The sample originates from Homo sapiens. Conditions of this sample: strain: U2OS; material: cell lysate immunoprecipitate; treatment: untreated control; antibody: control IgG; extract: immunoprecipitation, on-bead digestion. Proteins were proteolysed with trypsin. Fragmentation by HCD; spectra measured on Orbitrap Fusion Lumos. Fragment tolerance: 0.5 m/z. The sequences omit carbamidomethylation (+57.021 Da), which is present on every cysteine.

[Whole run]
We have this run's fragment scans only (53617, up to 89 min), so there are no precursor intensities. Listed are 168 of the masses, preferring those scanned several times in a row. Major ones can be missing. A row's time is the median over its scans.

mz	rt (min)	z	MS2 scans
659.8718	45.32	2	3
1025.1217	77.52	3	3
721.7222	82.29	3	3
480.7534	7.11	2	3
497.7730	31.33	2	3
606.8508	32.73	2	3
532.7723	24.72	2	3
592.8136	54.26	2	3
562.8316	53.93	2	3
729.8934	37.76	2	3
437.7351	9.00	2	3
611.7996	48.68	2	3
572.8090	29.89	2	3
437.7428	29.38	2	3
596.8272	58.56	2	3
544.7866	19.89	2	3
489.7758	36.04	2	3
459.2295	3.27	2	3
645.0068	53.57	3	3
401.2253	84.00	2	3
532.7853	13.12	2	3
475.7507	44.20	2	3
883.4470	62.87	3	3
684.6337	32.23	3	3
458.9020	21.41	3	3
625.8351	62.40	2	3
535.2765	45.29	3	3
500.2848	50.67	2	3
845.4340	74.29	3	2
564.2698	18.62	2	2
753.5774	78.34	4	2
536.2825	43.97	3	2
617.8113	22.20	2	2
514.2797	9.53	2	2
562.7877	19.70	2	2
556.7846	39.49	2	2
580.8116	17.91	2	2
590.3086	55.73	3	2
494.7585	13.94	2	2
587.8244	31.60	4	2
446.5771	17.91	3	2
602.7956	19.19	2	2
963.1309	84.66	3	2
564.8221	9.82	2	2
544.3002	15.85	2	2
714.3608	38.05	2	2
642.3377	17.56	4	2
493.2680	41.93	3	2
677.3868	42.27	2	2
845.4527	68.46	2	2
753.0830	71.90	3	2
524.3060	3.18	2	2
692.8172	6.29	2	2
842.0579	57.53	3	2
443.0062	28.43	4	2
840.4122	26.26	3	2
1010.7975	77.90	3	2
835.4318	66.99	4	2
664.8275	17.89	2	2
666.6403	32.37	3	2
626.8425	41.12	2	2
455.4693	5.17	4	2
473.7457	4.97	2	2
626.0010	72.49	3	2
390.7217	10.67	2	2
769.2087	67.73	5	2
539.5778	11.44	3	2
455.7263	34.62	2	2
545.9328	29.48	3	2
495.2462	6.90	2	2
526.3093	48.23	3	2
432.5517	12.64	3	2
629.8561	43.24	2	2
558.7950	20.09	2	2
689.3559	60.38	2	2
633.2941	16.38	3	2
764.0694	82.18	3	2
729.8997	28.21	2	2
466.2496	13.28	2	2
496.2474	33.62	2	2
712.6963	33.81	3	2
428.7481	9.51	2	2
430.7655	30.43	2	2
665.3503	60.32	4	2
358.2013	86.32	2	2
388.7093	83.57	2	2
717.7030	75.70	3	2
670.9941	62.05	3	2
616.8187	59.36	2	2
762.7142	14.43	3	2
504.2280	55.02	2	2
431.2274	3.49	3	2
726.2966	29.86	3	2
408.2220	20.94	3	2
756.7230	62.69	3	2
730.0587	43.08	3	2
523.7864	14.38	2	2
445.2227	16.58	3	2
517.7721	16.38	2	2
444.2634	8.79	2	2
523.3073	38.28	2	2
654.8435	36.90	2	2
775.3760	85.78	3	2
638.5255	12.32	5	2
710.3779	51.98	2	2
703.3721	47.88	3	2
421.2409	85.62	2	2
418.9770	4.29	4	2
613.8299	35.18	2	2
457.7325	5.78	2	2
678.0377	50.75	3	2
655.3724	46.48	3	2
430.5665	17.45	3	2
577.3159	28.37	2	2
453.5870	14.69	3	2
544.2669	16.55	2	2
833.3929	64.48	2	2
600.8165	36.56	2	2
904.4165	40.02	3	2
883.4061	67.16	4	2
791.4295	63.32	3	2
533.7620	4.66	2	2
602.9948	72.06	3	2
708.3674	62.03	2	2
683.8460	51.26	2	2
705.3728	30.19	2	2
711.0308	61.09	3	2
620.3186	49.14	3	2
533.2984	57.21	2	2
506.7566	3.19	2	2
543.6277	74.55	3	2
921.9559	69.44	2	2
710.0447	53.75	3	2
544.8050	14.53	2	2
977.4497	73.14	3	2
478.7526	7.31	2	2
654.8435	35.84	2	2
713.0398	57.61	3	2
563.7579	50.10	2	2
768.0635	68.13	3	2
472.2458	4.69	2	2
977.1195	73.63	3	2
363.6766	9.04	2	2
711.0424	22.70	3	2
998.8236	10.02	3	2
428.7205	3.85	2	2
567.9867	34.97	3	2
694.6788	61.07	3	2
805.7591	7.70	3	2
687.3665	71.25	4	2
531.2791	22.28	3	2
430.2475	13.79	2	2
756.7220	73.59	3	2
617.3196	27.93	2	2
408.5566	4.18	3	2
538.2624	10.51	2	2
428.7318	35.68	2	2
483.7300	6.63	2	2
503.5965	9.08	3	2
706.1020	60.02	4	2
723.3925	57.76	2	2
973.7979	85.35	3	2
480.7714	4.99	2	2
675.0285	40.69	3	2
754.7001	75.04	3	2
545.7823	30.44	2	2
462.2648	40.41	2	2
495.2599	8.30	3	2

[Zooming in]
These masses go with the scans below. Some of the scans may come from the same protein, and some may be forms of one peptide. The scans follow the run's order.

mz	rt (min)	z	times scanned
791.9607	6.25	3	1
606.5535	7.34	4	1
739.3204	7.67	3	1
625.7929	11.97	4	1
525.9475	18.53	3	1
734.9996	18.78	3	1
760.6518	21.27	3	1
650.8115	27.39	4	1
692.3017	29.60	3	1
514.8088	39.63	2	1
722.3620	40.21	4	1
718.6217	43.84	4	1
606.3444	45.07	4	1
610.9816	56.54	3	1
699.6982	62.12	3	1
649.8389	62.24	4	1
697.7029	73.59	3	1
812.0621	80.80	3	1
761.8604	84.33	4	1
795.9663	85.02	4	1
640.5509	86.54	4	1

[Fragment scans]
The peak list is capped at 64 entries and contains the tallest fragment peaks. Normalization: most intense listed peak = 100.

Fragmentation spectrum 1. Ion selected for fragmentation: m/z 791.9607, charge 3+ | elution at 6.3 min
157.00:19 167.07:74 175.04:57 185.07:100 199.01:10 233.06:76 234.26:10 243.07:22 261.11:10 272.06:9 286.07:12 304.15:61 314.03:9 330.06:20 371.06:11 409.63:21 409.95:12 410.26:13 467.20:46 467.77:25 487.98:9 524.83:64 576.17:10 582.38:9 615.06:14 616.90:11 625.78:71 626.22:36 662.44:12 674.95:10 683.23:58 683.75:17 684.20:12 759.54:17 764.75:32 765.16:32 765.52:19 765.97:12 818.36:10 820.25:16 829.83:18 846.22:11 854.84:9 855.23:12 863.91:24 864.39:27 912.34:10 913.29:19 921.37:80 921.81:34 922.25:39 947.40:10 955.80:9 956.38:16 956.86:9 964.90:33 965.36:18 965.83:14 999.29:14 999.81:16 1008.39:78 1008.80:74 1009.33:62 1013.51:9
Peaks accounted for: 921.37 y15-H3PO4 2+ | 1008.39 y17-H3PO4 2+ | 233.06 a2 | 625.78 y10 2+ | 524.83 y8 2+ | 304.15 y2 | 683.23 y11 2+ | 175.04 y1 | 467.20 y7 2+ | 964.90 y16-H3PO4 2+ | 764.75 y12 2+ | 863.91 y14-H3PO4 2+ | 243.07 b2-H2O | 330.06 b3-H2O | 913.29 y14 2+ | 157.00 y1-H2O | 829.83 y13 2+ | 759.54 prec-H3PO4 3+ | 286.07 y2-H2O | 662.44 y5 | 409.95 y6 2+ | 846.22 b7 | 261.11 b2 | 818.36 y6 | 582.38 y9 2+
Top candidate: EMSSDS[Phospho]EYDSDDDRTKEER
How sure: 95%
From: Eukaryotic translation initiation factor 5B (EIF5B, O60841)

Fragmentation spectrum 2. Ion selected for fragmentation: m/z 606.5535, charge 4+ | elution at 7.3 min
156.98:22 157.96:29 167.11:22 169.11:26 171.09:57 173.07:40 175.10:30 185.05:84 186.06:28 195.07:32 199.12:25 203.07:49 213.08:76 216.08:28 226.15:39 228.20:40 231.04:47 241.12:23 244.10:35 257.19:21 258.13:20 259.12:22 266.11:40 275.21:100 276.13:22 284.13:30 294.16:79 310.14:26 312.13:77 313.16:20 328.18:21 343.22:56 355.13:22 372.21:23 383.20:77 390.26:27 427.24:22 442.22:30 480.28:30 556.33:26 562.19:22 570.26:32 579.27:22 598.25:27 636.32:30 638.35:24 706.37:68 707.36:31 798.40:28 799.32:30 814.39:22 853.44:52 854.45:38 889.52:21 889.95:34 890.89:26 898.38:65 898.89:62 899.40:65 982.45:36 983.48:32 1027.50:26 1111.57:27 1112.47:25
Peaks accounted for: 275.21 y2 | 312.13 b3-H2O | 383.20 b4-H2O | 213.08 b2-H2O | 706.37 y6 | 898.38 y15 2+ | 853.44 y7 | 203.07 a2 | 231.04 b2 | 982.45 y8 | 707.36 y6 isotope | 799.32 y13 2+ | 798.40 a8 | 1111.57 y9 | 390.26 y3 | 556.33 y9 2+ | 1112.47 y9 isotope | 372.21 y3-H2O | 427.24 y7 2+ | 257.19 y2-H2O | 889.52 y15-H2O 2+
Top candidate: ETVAVKPTENNEEEFTSKDKK
How sure: 99%
From: Eukaryotic translation initiation factor 5B (EIF5B, O60841)

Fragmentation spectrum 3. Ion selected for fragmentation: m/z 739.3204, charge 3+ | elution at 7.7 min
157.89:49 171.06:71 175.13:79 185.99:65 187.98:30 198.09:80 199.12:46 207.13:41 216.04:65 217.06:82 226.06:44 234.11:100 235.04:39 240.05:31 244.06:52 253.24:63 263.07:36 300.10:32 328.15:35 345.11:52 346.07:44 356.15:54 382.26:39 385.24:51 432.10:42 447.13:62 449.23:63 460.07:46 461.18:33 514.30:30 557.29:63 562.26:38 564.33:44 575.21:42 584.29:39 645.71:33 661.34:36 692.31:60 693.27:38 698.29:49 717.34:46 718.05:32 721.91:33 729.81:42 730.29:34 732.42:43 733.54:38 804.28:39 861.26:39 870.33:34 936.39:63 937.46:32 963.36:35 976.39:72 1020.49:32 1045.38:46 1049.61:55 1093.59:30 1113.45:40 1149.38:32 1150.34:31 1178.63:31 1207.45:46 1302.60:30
Peaks accounted for: 234.11 y2 | 198.09 b2-H2O | 216.04 b2 | 449.23 y4 | 936.39 y8 | 692.31 y6 | 1049.61 y9 | 698.29 y12 2+ | 564.33 y5 | 575.21 b5-H2O or b10-H2O 2+ | 584.29 b10 2+ | 870.33 y15 2+ | 937.46 y8 isotope | 1178.63 y10 | 187.98 a2
Top candidate: QSFDDNDSEELEDKDSKSK
How sure: 99%
From: Eukaryotic translation initiation factor 5B (EIF5B, O60841)

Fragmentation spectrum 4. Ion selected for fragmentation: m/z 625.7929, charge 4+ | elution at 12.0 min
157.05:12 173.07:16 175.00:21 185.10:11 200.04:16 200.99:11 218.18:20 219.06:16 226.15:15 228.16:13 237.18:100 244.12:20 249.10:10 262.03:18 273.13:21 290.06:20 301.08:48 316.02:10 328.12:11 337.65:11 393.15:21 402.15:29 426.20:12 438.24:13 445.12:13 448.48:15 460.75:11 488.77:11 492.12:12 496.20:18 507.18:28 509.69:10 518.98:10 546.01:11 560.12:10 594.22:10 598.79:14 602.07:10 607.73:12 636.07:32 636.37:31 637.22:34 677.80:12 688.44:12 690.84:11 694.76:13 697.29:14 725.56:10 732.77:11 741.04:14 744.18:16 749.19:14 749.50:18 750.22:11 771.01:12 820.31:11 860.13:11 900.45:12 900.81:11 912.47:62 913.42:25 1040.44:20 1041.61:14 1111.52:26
Peaks accounted for: 237.18 a2 | 912.47 y7 | 636.07 y5 | 402.15 b3 | 507.18 y4 | 1111.52 y9 | 913.42 y7 isotope | 175.00 y1 | 393.15 y3 | 244.12 y2-H2O | 1040.44 y8 | 262.03 y2 | 749.50 y6 | 1041.61 y8 isotope | 157.05 y1-H2O | 677.80 y11 2+ | 509.69 b8 2+
Top candidate: TYHYHCGVQDKAKYIENMSR
How sure: 99%
From: PHD finger protein 6 (PHF6, Q8IWS0)

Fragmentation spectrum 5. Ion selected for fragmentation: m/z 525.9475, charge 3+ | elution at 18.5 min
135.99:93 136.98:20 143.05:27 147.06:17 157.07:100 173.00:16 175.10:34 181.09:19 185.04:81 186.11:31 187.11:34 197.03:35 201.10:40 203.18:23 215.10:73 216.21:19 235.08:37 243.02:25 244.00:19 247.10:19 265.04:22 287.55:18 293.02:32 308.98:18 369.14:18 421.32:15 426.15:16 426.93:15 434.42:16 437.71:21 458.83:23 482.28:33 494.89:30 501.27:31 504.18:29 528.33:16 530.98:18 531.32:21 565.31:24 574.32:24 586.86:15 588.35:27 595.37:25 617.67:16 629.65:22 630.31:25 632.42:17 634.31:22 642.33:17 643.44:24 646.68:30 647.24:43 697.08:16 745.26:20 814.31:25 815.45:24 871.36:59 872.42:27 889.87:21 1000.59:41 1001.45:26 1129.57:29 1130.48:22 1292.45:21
Peaks accounted for: 157.07 y1-H2O or a2 | 135.99 Y immonium | 185.04 b2 | 871.36 y8 | 647.24 y11 2+ | 1000.59 y9 | 175.10 y1 | 482.28 y4 | 501.27 y9 2+ | 1129.57 y10 | 872.42 y8 isotope | 1001.45 y9 isotope | 595.37 b11-H2O 2+ | 565.31 y10 2+ | 1130.48 y10 isotope | 369.14 y3
Top candidate: IAVYEEGGKFIGHR
How sure: 99%
From: 1-phosphatidylinositol 4,5-bisphosphate phosphodiesterase beta-1 (PLCB1, Q9NQ66)

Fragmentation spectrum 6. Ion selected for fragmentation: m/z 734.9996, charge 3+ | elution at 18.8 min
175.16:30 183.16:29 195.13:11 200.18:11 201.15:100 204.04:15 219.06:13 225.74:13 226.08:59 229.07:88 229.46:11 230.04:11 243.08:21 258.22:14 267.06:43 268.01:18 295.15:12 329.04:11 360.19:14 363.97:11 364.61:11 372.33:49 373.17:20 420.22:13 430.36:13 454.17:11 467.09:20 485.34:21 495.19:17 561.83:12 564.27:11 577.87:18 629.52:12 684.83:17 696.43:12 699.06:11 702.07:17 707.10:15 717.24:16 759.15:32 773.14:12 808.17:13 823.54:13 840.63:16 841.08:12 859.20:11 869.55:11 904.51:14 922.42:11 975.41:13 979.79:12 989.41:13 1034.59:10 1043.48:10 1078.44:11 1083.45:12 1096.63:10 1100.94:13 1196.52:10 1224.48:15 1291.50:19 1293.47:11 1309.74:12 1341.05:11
Peaks accounted for: 201.15 a2 | 229.07 b2 | 372.33 y3 | 485.34 y4 | 495.19 a4 or y8 2+ | 258.22 y2-NH3 | 360.19 b3 | 989.41 y8 | 841.08 y15 2+ | 922.42 y16 2+
Top candidate: VEMYSGSDDDDDFNKLPKK
How sure: 90%
From: Eukaryotic translation initiation factor 5B (EIF5B, O60841)

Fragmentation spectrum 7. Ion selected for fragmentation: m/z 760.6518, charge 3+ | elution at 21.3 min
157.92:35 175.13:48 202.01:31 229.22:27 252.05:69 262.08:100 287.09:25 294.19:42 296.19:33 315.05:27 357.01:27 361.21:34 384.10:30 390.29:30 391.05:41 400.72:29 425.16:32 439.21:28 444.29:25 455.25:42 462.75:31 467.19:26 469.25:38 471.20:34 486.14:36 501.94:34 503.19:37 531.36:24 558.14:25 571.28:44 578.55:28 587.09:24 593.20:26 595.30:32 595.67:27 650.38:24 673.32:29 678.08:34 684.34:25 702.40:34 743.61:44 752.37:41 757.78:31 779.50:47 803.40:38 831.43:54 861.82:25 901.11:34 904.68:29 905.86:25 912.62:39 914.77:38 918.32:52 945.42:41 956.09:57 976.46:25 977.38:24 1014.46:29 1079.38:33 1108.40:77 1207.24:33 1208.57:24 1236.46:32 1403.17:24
Peaks accounted for: 262.08 y2 | 831.43 b8 | 918.32 b9 | 175.13 y1 | 779.50 y6 | 503.19 y4 | 702.40 b7 or b14-H3PO4 2+ | 471.20 b4 | 390.29 y3 | 357.01 b3 | 595.67 y9 2+ | 861.82 y15 2+ | 684.34 b7-H2O | 558.14 b5 | 531.36 y8 2+ | 650.38 y5
Top candidate: SRINSSGESGDES[Phospho]DEFLQSR
How sure: 85%
Other candidates: SRINSSGES[Phospho]GDESDEFLQSR 5%
The doubt is over which residue is modified.
From: Eukaryotic translation initiation factor 5B (EIF5B, O60841)

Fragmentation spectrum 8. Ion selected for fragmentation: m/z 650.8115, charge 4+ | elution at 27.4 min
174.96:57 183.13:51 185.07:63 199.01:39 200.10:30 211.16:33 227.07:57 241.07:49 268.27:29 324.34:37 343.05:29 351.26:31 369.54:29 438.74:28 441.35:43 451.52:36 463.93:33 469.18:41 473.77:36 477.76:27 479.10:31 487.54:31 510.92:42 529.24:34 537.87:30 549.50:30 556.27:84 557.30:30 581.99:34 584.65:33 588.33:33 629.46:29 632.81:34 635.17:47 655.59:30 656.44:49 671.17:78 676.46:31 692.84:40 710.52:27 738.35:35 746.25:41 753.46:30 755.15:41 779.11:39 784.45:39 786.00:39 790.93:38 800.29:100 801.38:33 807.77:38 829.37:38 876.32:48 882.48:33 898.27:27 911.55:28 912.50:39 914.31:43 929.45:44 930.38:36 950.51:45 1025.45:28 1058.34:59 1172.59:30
Peaks accounted for: 800.29 y6 | 556.27 y4 | 671.17 y5 | 1058.34 y8 | 174.96 y1 | 635.17 b11 2+ | 929.45 y7 | 469.18 y3 | 779.11 y13 2+ | 801.38 y6 isotope | 1172.59 b10 | 557.30 y4 isotope
Top candidate: YPESNRTPVKPSSVEEEDSFFR
How sure: 99%
From: AF4/FMR2 family member 4 (AFF4, Q9UHB7)

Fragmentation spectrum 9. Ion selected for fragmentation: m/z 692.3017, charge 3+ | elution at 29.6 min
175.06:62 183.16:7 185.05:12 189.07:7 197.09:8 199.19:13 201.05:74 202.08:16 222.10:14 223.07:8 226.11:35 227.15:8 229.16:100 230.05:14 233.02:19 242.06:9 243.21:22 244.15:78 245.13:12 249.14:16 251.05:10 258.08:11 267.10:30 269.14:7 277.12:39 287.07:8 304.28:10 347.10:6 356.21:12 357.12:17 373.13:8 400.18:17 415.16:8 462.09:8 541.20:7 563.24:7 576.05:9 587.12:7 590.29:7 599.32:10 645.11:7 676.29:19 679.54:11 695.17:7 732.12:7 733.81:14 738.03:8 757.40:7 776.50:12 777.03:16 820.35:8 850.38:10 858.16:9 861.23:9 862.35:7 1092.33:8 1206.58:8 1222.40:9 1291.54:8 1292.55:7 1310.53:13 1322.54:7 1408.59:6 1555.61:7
Relative to scan 6, the neutral mass is about 128.09 Da lighter. Recurring here: scan 6's b2. Moved by the same mass, divided by the ion's charge: scan 6's y3 to 244.15 (y2 here), y4 to 357.12 (y3 here), y8 to 861.23 (y7 here), y15 2+ to 777.03 (y14 2+ here), y16 2+ to 858.16 (y15 2+ here).
Peaks accounted for: 229.16 b2 | 244.15 y2 | 201.05 a2 | 226.11 y2-H2O | 243.21 y4 2+ | 357.12 y3 | 777.03 y14 2+ | 733.81 y13 2+ | 599.32 y5 | 861.23 y7 | 858.16 y15 2+ | 1206.58 y10 | 541.20 b10-H2O 2+ | 1408.59 y12
Top candidate: VEMYSGSDDDDDFNKLPK
How sure: 99%
From: Eukaryotic translation initiation factor 5B (EIF5B, O60841)

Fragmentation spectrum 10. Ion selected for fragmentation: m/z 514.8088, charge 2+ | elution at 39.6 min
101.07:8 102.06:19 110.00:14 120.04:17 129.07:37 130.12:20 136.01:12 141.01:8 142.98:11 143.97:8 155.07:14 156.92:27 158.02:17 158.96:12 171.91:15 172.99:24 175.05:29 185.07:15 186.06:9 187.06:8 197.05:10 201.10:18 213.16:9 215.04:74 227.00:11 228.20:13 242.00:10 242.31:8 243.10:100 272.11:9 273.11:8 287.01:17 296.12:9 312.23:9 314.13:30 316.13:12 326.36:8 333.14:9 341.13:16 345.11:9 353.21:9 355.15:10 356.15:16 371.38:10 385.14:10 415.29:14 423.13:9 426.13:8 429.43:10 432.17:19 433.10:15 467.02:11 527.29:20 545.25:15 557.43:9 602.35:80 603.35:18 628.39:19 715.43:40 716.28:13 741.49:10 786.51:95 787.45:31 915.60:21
Peaks accounted for: 243.10 b2 | 786.51 y8 | 602.35 y6 | 215.04 a2 | 715.43 y7 | 787.45 y8 isotope | 314.13 b3 | 175.05 y1 | 915.60 y9 | 527.29 y5-H2O | 432.17 y4 | 603.35 y6 isotope | 545.25 y5 | 716.28 y7 isotope | 316.13 y3-NH3 | 333.14 y3 | 296.12 b3-H2O
Top candidate: LEALGLVSAR
How sure: 99%
From: Ras GTPase-activating-like protein IQGAP3 (IQGAP3, Q86VI3)

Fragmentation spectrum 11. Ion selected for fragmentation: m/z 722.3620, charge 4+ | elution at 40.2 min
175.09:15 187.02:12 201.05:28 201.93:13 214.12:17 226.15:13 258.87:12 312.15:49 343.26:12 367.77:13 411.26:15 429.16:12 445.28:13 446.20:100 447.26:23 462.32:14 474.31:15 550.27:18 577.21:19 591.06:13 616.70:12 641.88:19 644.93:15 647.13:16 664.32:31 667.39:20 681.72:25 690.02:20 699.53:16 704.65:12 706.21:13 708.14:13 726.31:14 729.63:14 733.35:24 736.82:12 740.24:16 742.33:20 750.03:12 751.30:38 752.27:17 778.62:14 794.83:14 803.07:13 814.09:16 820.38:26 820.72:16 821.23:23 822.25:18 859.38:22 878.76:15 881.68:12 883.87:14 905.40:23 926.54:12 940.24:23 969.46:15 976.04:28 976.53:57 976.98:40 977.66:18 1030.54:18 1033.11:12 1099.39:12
Peaks accounted for: 446.20 y4 | 751.30 y7 | 664.32 y6 | 976.04 b19 2+ | 820.38 b16 2+ | 447.26 y4 isotope | 577.21 y5 | 752.27 y7 isotope | 214.12 b3 | 175.09 y1 | 429.16 y4-NH3 | 343.26 b4
Top candidate: AAAEEPRGGLKIESETPVDLASSMPSSR as its M+1 isotope
How sure: 35%
From: AF4/FMR2 family member 4 (AFF4, Q9UHB7), if the peptide is right

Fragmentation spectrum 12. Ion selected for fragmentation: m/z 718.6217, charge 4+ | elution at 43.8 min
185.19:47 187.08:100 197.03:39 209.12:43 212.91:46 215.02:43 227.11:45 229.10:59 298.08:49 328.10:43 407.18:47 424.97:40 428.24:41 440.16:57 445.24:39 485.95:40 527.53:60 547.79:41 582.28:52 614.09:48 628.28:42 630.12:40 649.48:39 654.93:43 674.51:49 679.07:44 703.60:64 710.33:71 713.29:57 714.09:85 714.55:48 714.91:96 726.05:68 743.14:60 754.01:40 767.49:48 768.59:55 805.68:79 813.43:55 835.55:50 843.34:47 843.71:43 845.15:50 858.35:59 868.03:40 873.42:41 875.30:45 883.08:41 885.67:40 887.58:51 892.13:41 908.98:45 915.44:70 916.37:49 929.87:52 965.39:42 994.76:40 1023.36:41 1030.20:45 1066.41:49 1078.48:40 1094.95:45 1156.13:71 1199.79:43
Peaks accounted for: nothing assigned
Top candidate: no reliable match

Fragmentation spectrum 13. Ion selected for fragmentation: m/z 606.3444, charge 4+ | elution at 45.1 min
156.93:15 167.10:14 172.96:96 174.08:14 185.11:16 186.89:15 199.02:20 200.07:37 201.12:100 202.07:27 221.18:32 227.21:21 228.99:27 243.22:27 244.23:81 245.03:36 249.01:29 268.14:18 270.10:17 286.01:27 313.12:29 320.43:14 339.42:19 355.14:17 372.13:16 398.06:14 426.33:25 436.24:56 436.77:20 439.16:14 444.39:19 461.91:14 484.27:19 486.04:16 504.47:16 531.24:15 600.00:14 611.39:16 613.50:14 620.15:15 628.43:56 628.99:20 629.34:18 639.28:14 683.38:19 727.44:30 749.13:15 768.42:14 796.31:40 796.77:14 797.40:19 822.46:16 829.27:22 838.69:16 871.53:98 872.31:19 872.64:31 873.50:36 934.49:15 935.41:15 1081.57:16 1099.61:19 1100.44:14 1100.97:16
Peaks accounted for: 201.12 b2 | 871.53 y8 | 172.96 a2 | 244.23 y2 | 436.24 y8 2+ | 628.43 y12 2+ | 426.33 y4-H2O | 227.21 y2-NH3 | 1099.61 y10 | 444.39 y4 | 355.14 b4-H2O | 822.46 b8-H2O | 600.00 y11 2+ | 1100.44 y10 isotope
Top candidate: AEATLKLLQAQGVEVPSKDSLPK
How sure: 90%
From: Eukaryotic translation initiation factor 5B (EIF5B, O60841)

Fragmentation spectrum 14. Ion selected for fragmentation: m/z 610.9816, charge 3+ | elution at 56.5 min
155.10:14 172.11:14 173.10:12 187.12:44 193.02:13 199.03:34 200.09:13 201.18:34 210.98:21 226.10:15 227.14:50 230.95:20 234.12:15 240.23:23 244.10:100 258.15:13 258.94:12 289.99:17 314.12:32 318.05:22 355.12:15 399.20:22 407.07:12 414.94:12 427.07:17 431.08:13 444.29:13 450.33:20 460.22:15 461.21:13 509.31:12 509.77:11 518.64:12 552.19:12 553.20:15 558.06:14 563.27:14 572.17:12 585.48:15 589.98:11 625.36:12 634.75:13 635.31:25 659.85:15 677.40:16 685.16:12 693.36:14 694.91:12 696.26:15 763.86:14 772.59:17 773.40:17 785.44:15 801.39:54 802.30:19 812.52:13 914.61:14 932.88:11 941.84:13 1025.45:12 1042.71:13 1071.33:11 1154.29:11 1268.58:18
Peaks accounted for: 244.10 y2 | 801.39 y7 | 227.14 y2-NH3 | 635.31 y11 2+ | 318.05 b3-NH3 | 450.33 b8-H2O 2+ or b4 | 802.30 y7 isotope | 1268.58 y11 | 785.44 b14-H2O 2+ | 914.61 y8 | 172.11 b2 | 563.27 b5 | 1042.71 y9
Top candidate: NGYDLPEKLPESLMPK
How sure: 99%
From: RalBP1-associated Eps domain-containing protein 1 (REPS1, Q96D71)

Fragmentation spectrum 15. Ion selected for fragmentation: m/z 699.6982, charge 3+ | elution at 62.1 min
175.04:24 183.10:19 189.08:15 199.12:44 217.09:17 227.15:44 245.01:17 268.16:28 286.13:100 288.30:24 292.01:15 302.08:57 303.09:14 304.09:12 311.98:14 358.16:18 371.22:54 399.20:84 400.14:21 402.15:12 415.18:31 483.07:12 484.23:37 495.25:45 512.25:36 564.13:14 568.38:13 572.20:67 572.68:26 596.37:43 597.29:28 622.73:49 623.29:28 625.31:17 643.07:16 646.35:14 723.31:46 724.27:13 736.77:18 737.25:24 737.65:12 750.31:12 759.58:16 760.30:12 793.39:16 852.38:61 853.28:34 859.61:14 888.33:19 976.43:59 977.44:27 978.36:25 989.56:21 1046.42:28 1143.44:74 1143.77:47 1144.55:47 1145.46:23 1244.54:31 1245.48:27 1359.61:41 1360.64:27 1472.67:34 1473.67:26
Peaks accounted for: 399.20 b4 | 1143.44 y10 | 572.20 y10 2+ | 852.38 y7 | 622.73 y11 2+ | 723.31 y6 | 495.25 y8 2+ | 1359.61 y12 | 484.23 a5 | 512.25 b5 | 1472.67 y13 | 853.28 y7 isotope | 1244.54 y11 | 268.16 b3 | 1046.42 y9 | 1360.64 y12 isotope | 1245.48 y11 isotope | 1473.67 y13 isotope | 737.25 y13 2+ | 288.30 y2 | 175.04 y1 | 989.56 y8 | 400.14 b4 isotope | 183.10 a2 | 245.01 y4 2+ | 625.31 b6 | 793.39 y14 2+ | 724.27 y6 isotope | 402.15 y3
Top candidate: IPGMLIIDTPGHESFSNLR
How sure: 99%
From: Eukaryotic translation initiation factor 5B (EIF5B, O60841)

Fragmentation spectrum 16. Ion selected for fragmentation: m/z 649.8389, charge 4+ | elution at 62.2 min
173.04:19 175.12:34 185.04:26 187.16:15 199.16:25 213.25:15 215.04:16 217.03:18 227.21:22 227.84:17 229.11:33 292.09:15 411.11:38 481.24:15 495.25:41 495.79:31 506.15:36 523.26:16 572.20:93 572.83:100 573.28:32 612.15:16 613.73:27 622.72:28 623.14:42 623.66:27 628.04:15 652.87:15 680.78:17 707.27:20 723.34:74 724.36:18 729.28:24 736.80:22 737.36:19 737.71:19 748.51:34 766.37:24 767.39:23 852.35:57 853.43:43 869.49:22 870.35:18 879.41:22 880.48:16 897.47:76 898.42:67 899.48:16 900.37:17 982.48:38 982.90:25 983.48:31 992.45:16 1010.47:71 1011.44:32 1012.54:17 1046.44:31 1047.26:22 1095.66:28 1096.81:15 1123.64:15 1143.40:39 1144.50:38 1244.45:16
Peaks accounted for: 572.20 y10 2+ | 897.47 b8 | 723.34 y6 | 1010.47 b9 | 852.35 y7 | 623.14 y11 2+ | 495.25 y8 2+ | 1143.40 y10 | 175.12 y1 | 1011.44 b9 isotope | 1046.44 y9 | 613.73 y11-H2O 2+ | 766.37 b7 | 1047.26 y9 isotope | 879.41 b8-H2O | 736.80 y13 2+ | 724.36 y6 isotope | 680.78 y12 2+ | 612.15 b5 | 1244.45 y11 | 992.45 y18 2+ or b9-H2O | 1123.64 b10 | 481.24 b4-H2O
Top candidate: ENVRIPGMLIIDTPGHESFSNLR as its M+1 isotope
How sure: 98%
From: Eukaryotic translation initiation factor 5B (EIF5B, O60841)

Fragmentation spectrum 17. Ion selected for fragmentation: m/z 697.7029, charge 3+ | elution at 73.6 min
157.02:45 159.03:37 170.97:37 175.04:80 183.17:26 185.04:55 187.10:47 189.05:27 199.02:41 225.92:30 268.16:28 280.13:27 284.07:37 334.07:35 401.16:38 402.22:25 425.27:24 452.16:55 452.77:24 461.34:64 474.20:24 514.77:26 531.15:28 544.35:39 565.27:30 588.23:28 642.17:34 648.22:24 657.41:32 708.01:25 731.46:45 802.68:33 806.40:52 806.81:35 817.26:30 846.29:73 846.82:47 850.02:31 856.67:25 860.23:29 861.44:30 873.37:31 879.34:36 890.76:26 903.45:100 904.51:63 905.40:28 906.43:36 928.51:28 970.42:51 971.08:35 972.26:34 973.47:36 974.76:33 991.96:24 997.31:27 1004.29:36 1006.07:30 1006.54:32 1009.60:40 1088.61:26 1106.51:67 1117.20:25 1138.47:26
Peaks accounted for: 903.45 y8 | 175.04 y1 | 461.34 y4 | 904.51 y8 isotope | 806.40 y7 | 157.02 y1-H2O | 159.03 W immonium | 973.47 b8 | 1004.29 y9 | 860.23 b7 | 280.13 b5 2+
Top candidate: IKGFIWDLITPTEDGQTR as its M+1 isotope
How sure: 90%
From: Chromodomain-helicase-DNA-binding protein 9 (CHD9, Q3L8U1)

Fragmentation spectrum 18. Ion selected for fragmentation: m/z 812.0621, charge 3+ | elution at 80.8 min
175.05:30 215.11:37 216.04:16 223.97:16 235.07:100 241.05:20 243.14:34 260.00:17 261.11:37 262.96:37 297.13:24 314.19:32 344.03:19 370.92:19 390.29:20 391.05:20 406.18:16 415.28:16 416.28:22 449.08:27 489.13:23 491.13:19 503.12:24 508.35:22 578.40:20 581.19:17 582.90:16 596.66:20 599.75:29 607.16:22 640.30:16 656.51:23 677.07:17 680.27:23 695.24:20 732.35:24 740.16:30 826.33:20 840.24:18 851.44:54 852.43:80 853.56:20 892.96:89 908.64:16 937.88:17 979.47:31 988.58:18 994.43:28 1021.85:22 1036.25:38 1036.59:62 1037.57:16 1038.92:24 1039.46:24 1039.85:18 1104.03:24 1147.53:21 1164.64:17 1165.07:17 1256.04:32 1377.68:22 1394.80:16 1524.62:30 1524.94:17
Peaks accounted for: 235.07 a2 | 892.96 y15 2+ | 1036.59 y9 | 851.44 y7 | 262.96 b2 | 979.47 y8 | 175.05 y1 | 449.08 b4 | 1377.68 y12-NH3 | 607.16 y5 | 1021.85 y18 2+ | 508.35 y4 | 1147.53 y10-NH3 | 1164.64 y10 | 1394.80 y12 | 582.90 y10 2+ | 1037.57 y9 isotope
Top candidate: DFEGMAFLETEQGKPFVSVFR
How sure: 99%
From: Germ cell-less protein-like 1 (GMCL1, Q96IK5)

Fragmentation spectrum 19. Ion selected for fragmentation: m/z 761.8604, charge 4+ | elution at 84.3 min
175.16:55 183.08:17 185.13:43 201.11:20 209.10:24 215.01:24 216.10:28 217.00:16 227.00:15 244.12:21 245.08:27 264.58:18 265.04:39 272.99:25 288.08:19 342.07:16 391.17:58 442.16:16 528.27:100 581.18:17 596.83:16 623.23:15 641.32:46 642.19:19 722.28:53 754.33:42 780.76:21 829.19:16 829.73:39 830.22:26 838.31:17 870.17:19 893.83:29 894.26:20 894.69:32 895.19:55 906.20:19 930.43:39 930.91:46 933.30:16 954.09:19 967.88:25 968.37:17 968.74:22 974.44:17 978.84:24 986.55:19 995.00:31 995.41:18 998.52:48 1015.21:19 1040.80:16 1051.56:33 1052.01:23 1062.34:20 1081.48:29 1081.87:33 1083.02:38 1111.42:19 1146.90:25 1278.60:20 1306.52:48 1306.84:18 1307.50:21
Peaks accounted for: 528.27 y4 | 391.17 y3 | 175.16 y1 | 722.28 b12 2+ | 998.52 y8 | 1306.52 b11 | 641.32 y5 | 754.33 y6 | 829.73 b14 2+ | 1081.87 b18 2+ | 893.83 b15 2+ | 216.10 b2 | 967.88 b16 2+ | 244.12 b4 2+ | 1062.34 b9 | 1278.60 a11 | 642.19 y5 isotope | 870.17 y14 2+ | 986.55 y24 3+ | 1111.42 y9 | 264.58 y4 2+ | 933.30 b8
Top candidate: SQNRNGEFELMHVDEFIDELLHSER
How sure: 99%
From: Pre-mRNA-splicing factor 38A (PRPF38A, Q8NAV1)

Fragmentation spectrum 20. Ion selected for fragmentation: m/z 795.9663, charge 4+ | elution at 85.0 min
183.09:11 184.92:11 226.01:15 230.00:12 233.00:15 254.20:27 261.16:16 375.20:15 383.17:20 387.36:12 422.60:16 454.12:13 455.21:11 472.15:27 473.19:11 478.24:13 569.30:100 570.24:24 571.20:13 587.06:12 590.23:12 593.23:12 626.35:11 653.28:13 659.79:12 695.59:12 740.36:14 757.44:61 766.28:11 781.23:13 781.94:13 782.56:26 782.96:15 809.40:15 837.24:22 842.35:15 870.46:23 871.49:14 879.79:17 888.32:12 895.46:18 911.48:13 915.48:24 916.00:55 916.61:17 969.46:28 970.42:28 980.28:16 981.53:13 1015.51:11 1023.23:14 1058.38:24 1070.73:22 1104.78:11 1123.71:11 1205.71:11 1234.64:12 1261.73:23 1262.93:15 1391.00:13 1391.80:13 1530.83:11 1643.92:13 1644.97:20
Peaks accounted for: 569.30 y5 | 757.44 b7 | 916.00 y17 2+ | 969.46 b9 | 472.15 y4 | 570.24 y5 isotope | 1058.38 y20 2+ | 870.46 b8 | 261.16 y2-NH3 | 980.28 y18 2+ | 375.20 y3 | 871.49 b8 isotope | 740.36 b7-NH3 | 781.94 y14 2+ | 1234.64 y11 | 473.19 y4 isotope | 1123.71 b11 | 626.35 b6-H2O | 1205.71 b12-NH3
Top candidate: LKEGDTIIVPGVEGPIVTQIRGLLLPPPMK
How sure: 99%
From: Eukaryotic translation initiation factor 5B (EIF5B, O60841)

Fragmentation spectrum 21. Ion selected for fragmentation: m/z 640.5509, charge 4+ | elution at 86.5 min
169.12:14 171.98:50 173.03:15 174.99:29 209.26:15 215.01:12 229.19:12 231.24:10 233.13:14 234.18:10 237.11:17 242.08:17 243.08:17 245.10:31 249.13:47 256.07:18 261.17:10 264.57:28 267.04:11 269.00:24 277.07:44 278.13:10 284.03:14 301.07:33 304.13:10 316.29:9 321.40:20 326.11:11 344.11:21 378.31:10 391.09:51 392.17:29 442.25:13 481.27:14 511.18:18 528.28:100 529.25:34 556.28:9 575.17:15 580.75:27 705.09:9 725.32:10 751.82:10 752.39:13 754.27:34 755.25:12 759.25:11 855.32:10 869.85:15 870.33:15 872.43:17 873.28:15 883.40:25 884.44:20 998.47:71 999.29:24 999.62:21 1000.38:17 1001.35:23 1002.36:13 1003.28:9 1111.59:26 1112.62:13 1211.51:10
Relative to scan 19, the neutral mass is about 485.24 Da lighter. Recurring here: scan 19's y1, y3, y4, y4 2+, y6, y8, y9 and y14 2+.
Peaks accounted for: 528.28 y4 | 998.47 y8 | 391.09 y3 | 171.98 b2 | 754.27 y6 | 529.25 y4 isotope | 301.07 b3 | 174.99 y1 | 264.57 y4 2+ | 1111.59 y9 | 883.40 y7 | 999.29 y8 isotope | 511.18 y4-NH3 | 870.33 y14 2+ | 284.03 b3-NH3 | 1112.62 y9 isotope | 442.25 y7 2+ | 755.25 y6 isotope | 751.82 y12 2+ | 304.13 y2 | 556.28 y9 2+
Top candidate: NGEFELMHVDEFIDELLHSER
How sure: 99%
From: Pre-mRNA-splicing factor 38A (PRPF38A, Q8NAV1)

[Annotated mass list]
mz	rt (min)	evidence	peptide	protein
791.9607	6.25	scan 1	EMSSDS[Phospho]EYDSDDDRTKEER	EIF5B
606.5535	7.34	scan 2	ETVAVKPTENNEEEFTSKDKK	EIF5B
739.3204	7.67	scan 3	QSFDDNDSEELEDKDSKSK	EIF5B
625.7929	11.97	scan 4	TYHYHCGVQDKAKYIENMSR	PHF6
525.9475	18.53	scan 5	IAVYEEGGKFIGHR	PLCB1
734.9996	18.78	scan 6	VEMYSGSDDDDDFNKLPKK	EIF5B
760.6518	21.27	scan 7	SRINSSGESGDES[Phospho]DEFLQSR (site uncertain)	EIF5B
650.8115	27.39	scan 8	YPESNRTPVKPSSVEEEDSFFR	AFF4
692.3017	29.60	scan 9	VEMYSGSDDDDDFNKLPK	EIF5B
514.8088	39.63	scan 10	LEALGLVSAR	IQGAP3
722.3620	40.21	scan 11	AAAEEPRGGLKIESETPVDLASSMPSSR as its M+1 isotope (only a guess)	AFF4, if the peptide is right
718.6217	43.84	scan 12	not assigned	-
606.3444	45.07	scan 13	AEATLKLLQAQGVEVPSKDSLPK	EIF5B
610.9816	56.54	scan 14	NGYDLPEKLPESLMPK	REPS1
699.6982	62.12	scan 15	IPGMLIIDTPGHESFSNLR	EIF5B
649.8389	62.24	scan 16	ENVRIPGMLIIDTPGHESFSNLR as its M+1 isotope	EIF5B
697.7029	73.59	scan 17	IKGFIWDLITPTEDGQTR as its M+1 isotope	CHD9
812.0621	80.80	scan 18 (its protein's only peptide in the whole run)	DFEGMAFLETEQGKPFVSVFR	GMCL1 (rests on one peptide)
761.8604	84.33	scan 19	SQNRNGEFELMHVDEFIDELLHSER	PRPF38A
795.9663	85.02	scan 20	LKEGDTIIVPGVEGPIVTQIRGLLLPPPMK	EIF5B
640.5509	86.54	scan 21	NGEFELMHVDEFIDELLHSER	PRPF38A

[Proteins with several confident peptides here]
- Scans 1, 2, 3, 6, 7, 9, 13, 15, 16 and 20: 10 peptides of Eukaryotic translation initiation factor 5B (EIF5B, O60841). These scans cover residues 77-97, 106-124, 131-149, 178-197, 419-441, 586-604, 691-713 and 882-911 of its 1220 residues.
- Scans 19 and 21: 2 peptides of Pre-mRNA-splicing factor 38A (PRPF38A, Q8NAV1). These scans cover residues 132-156 of its 312 residues.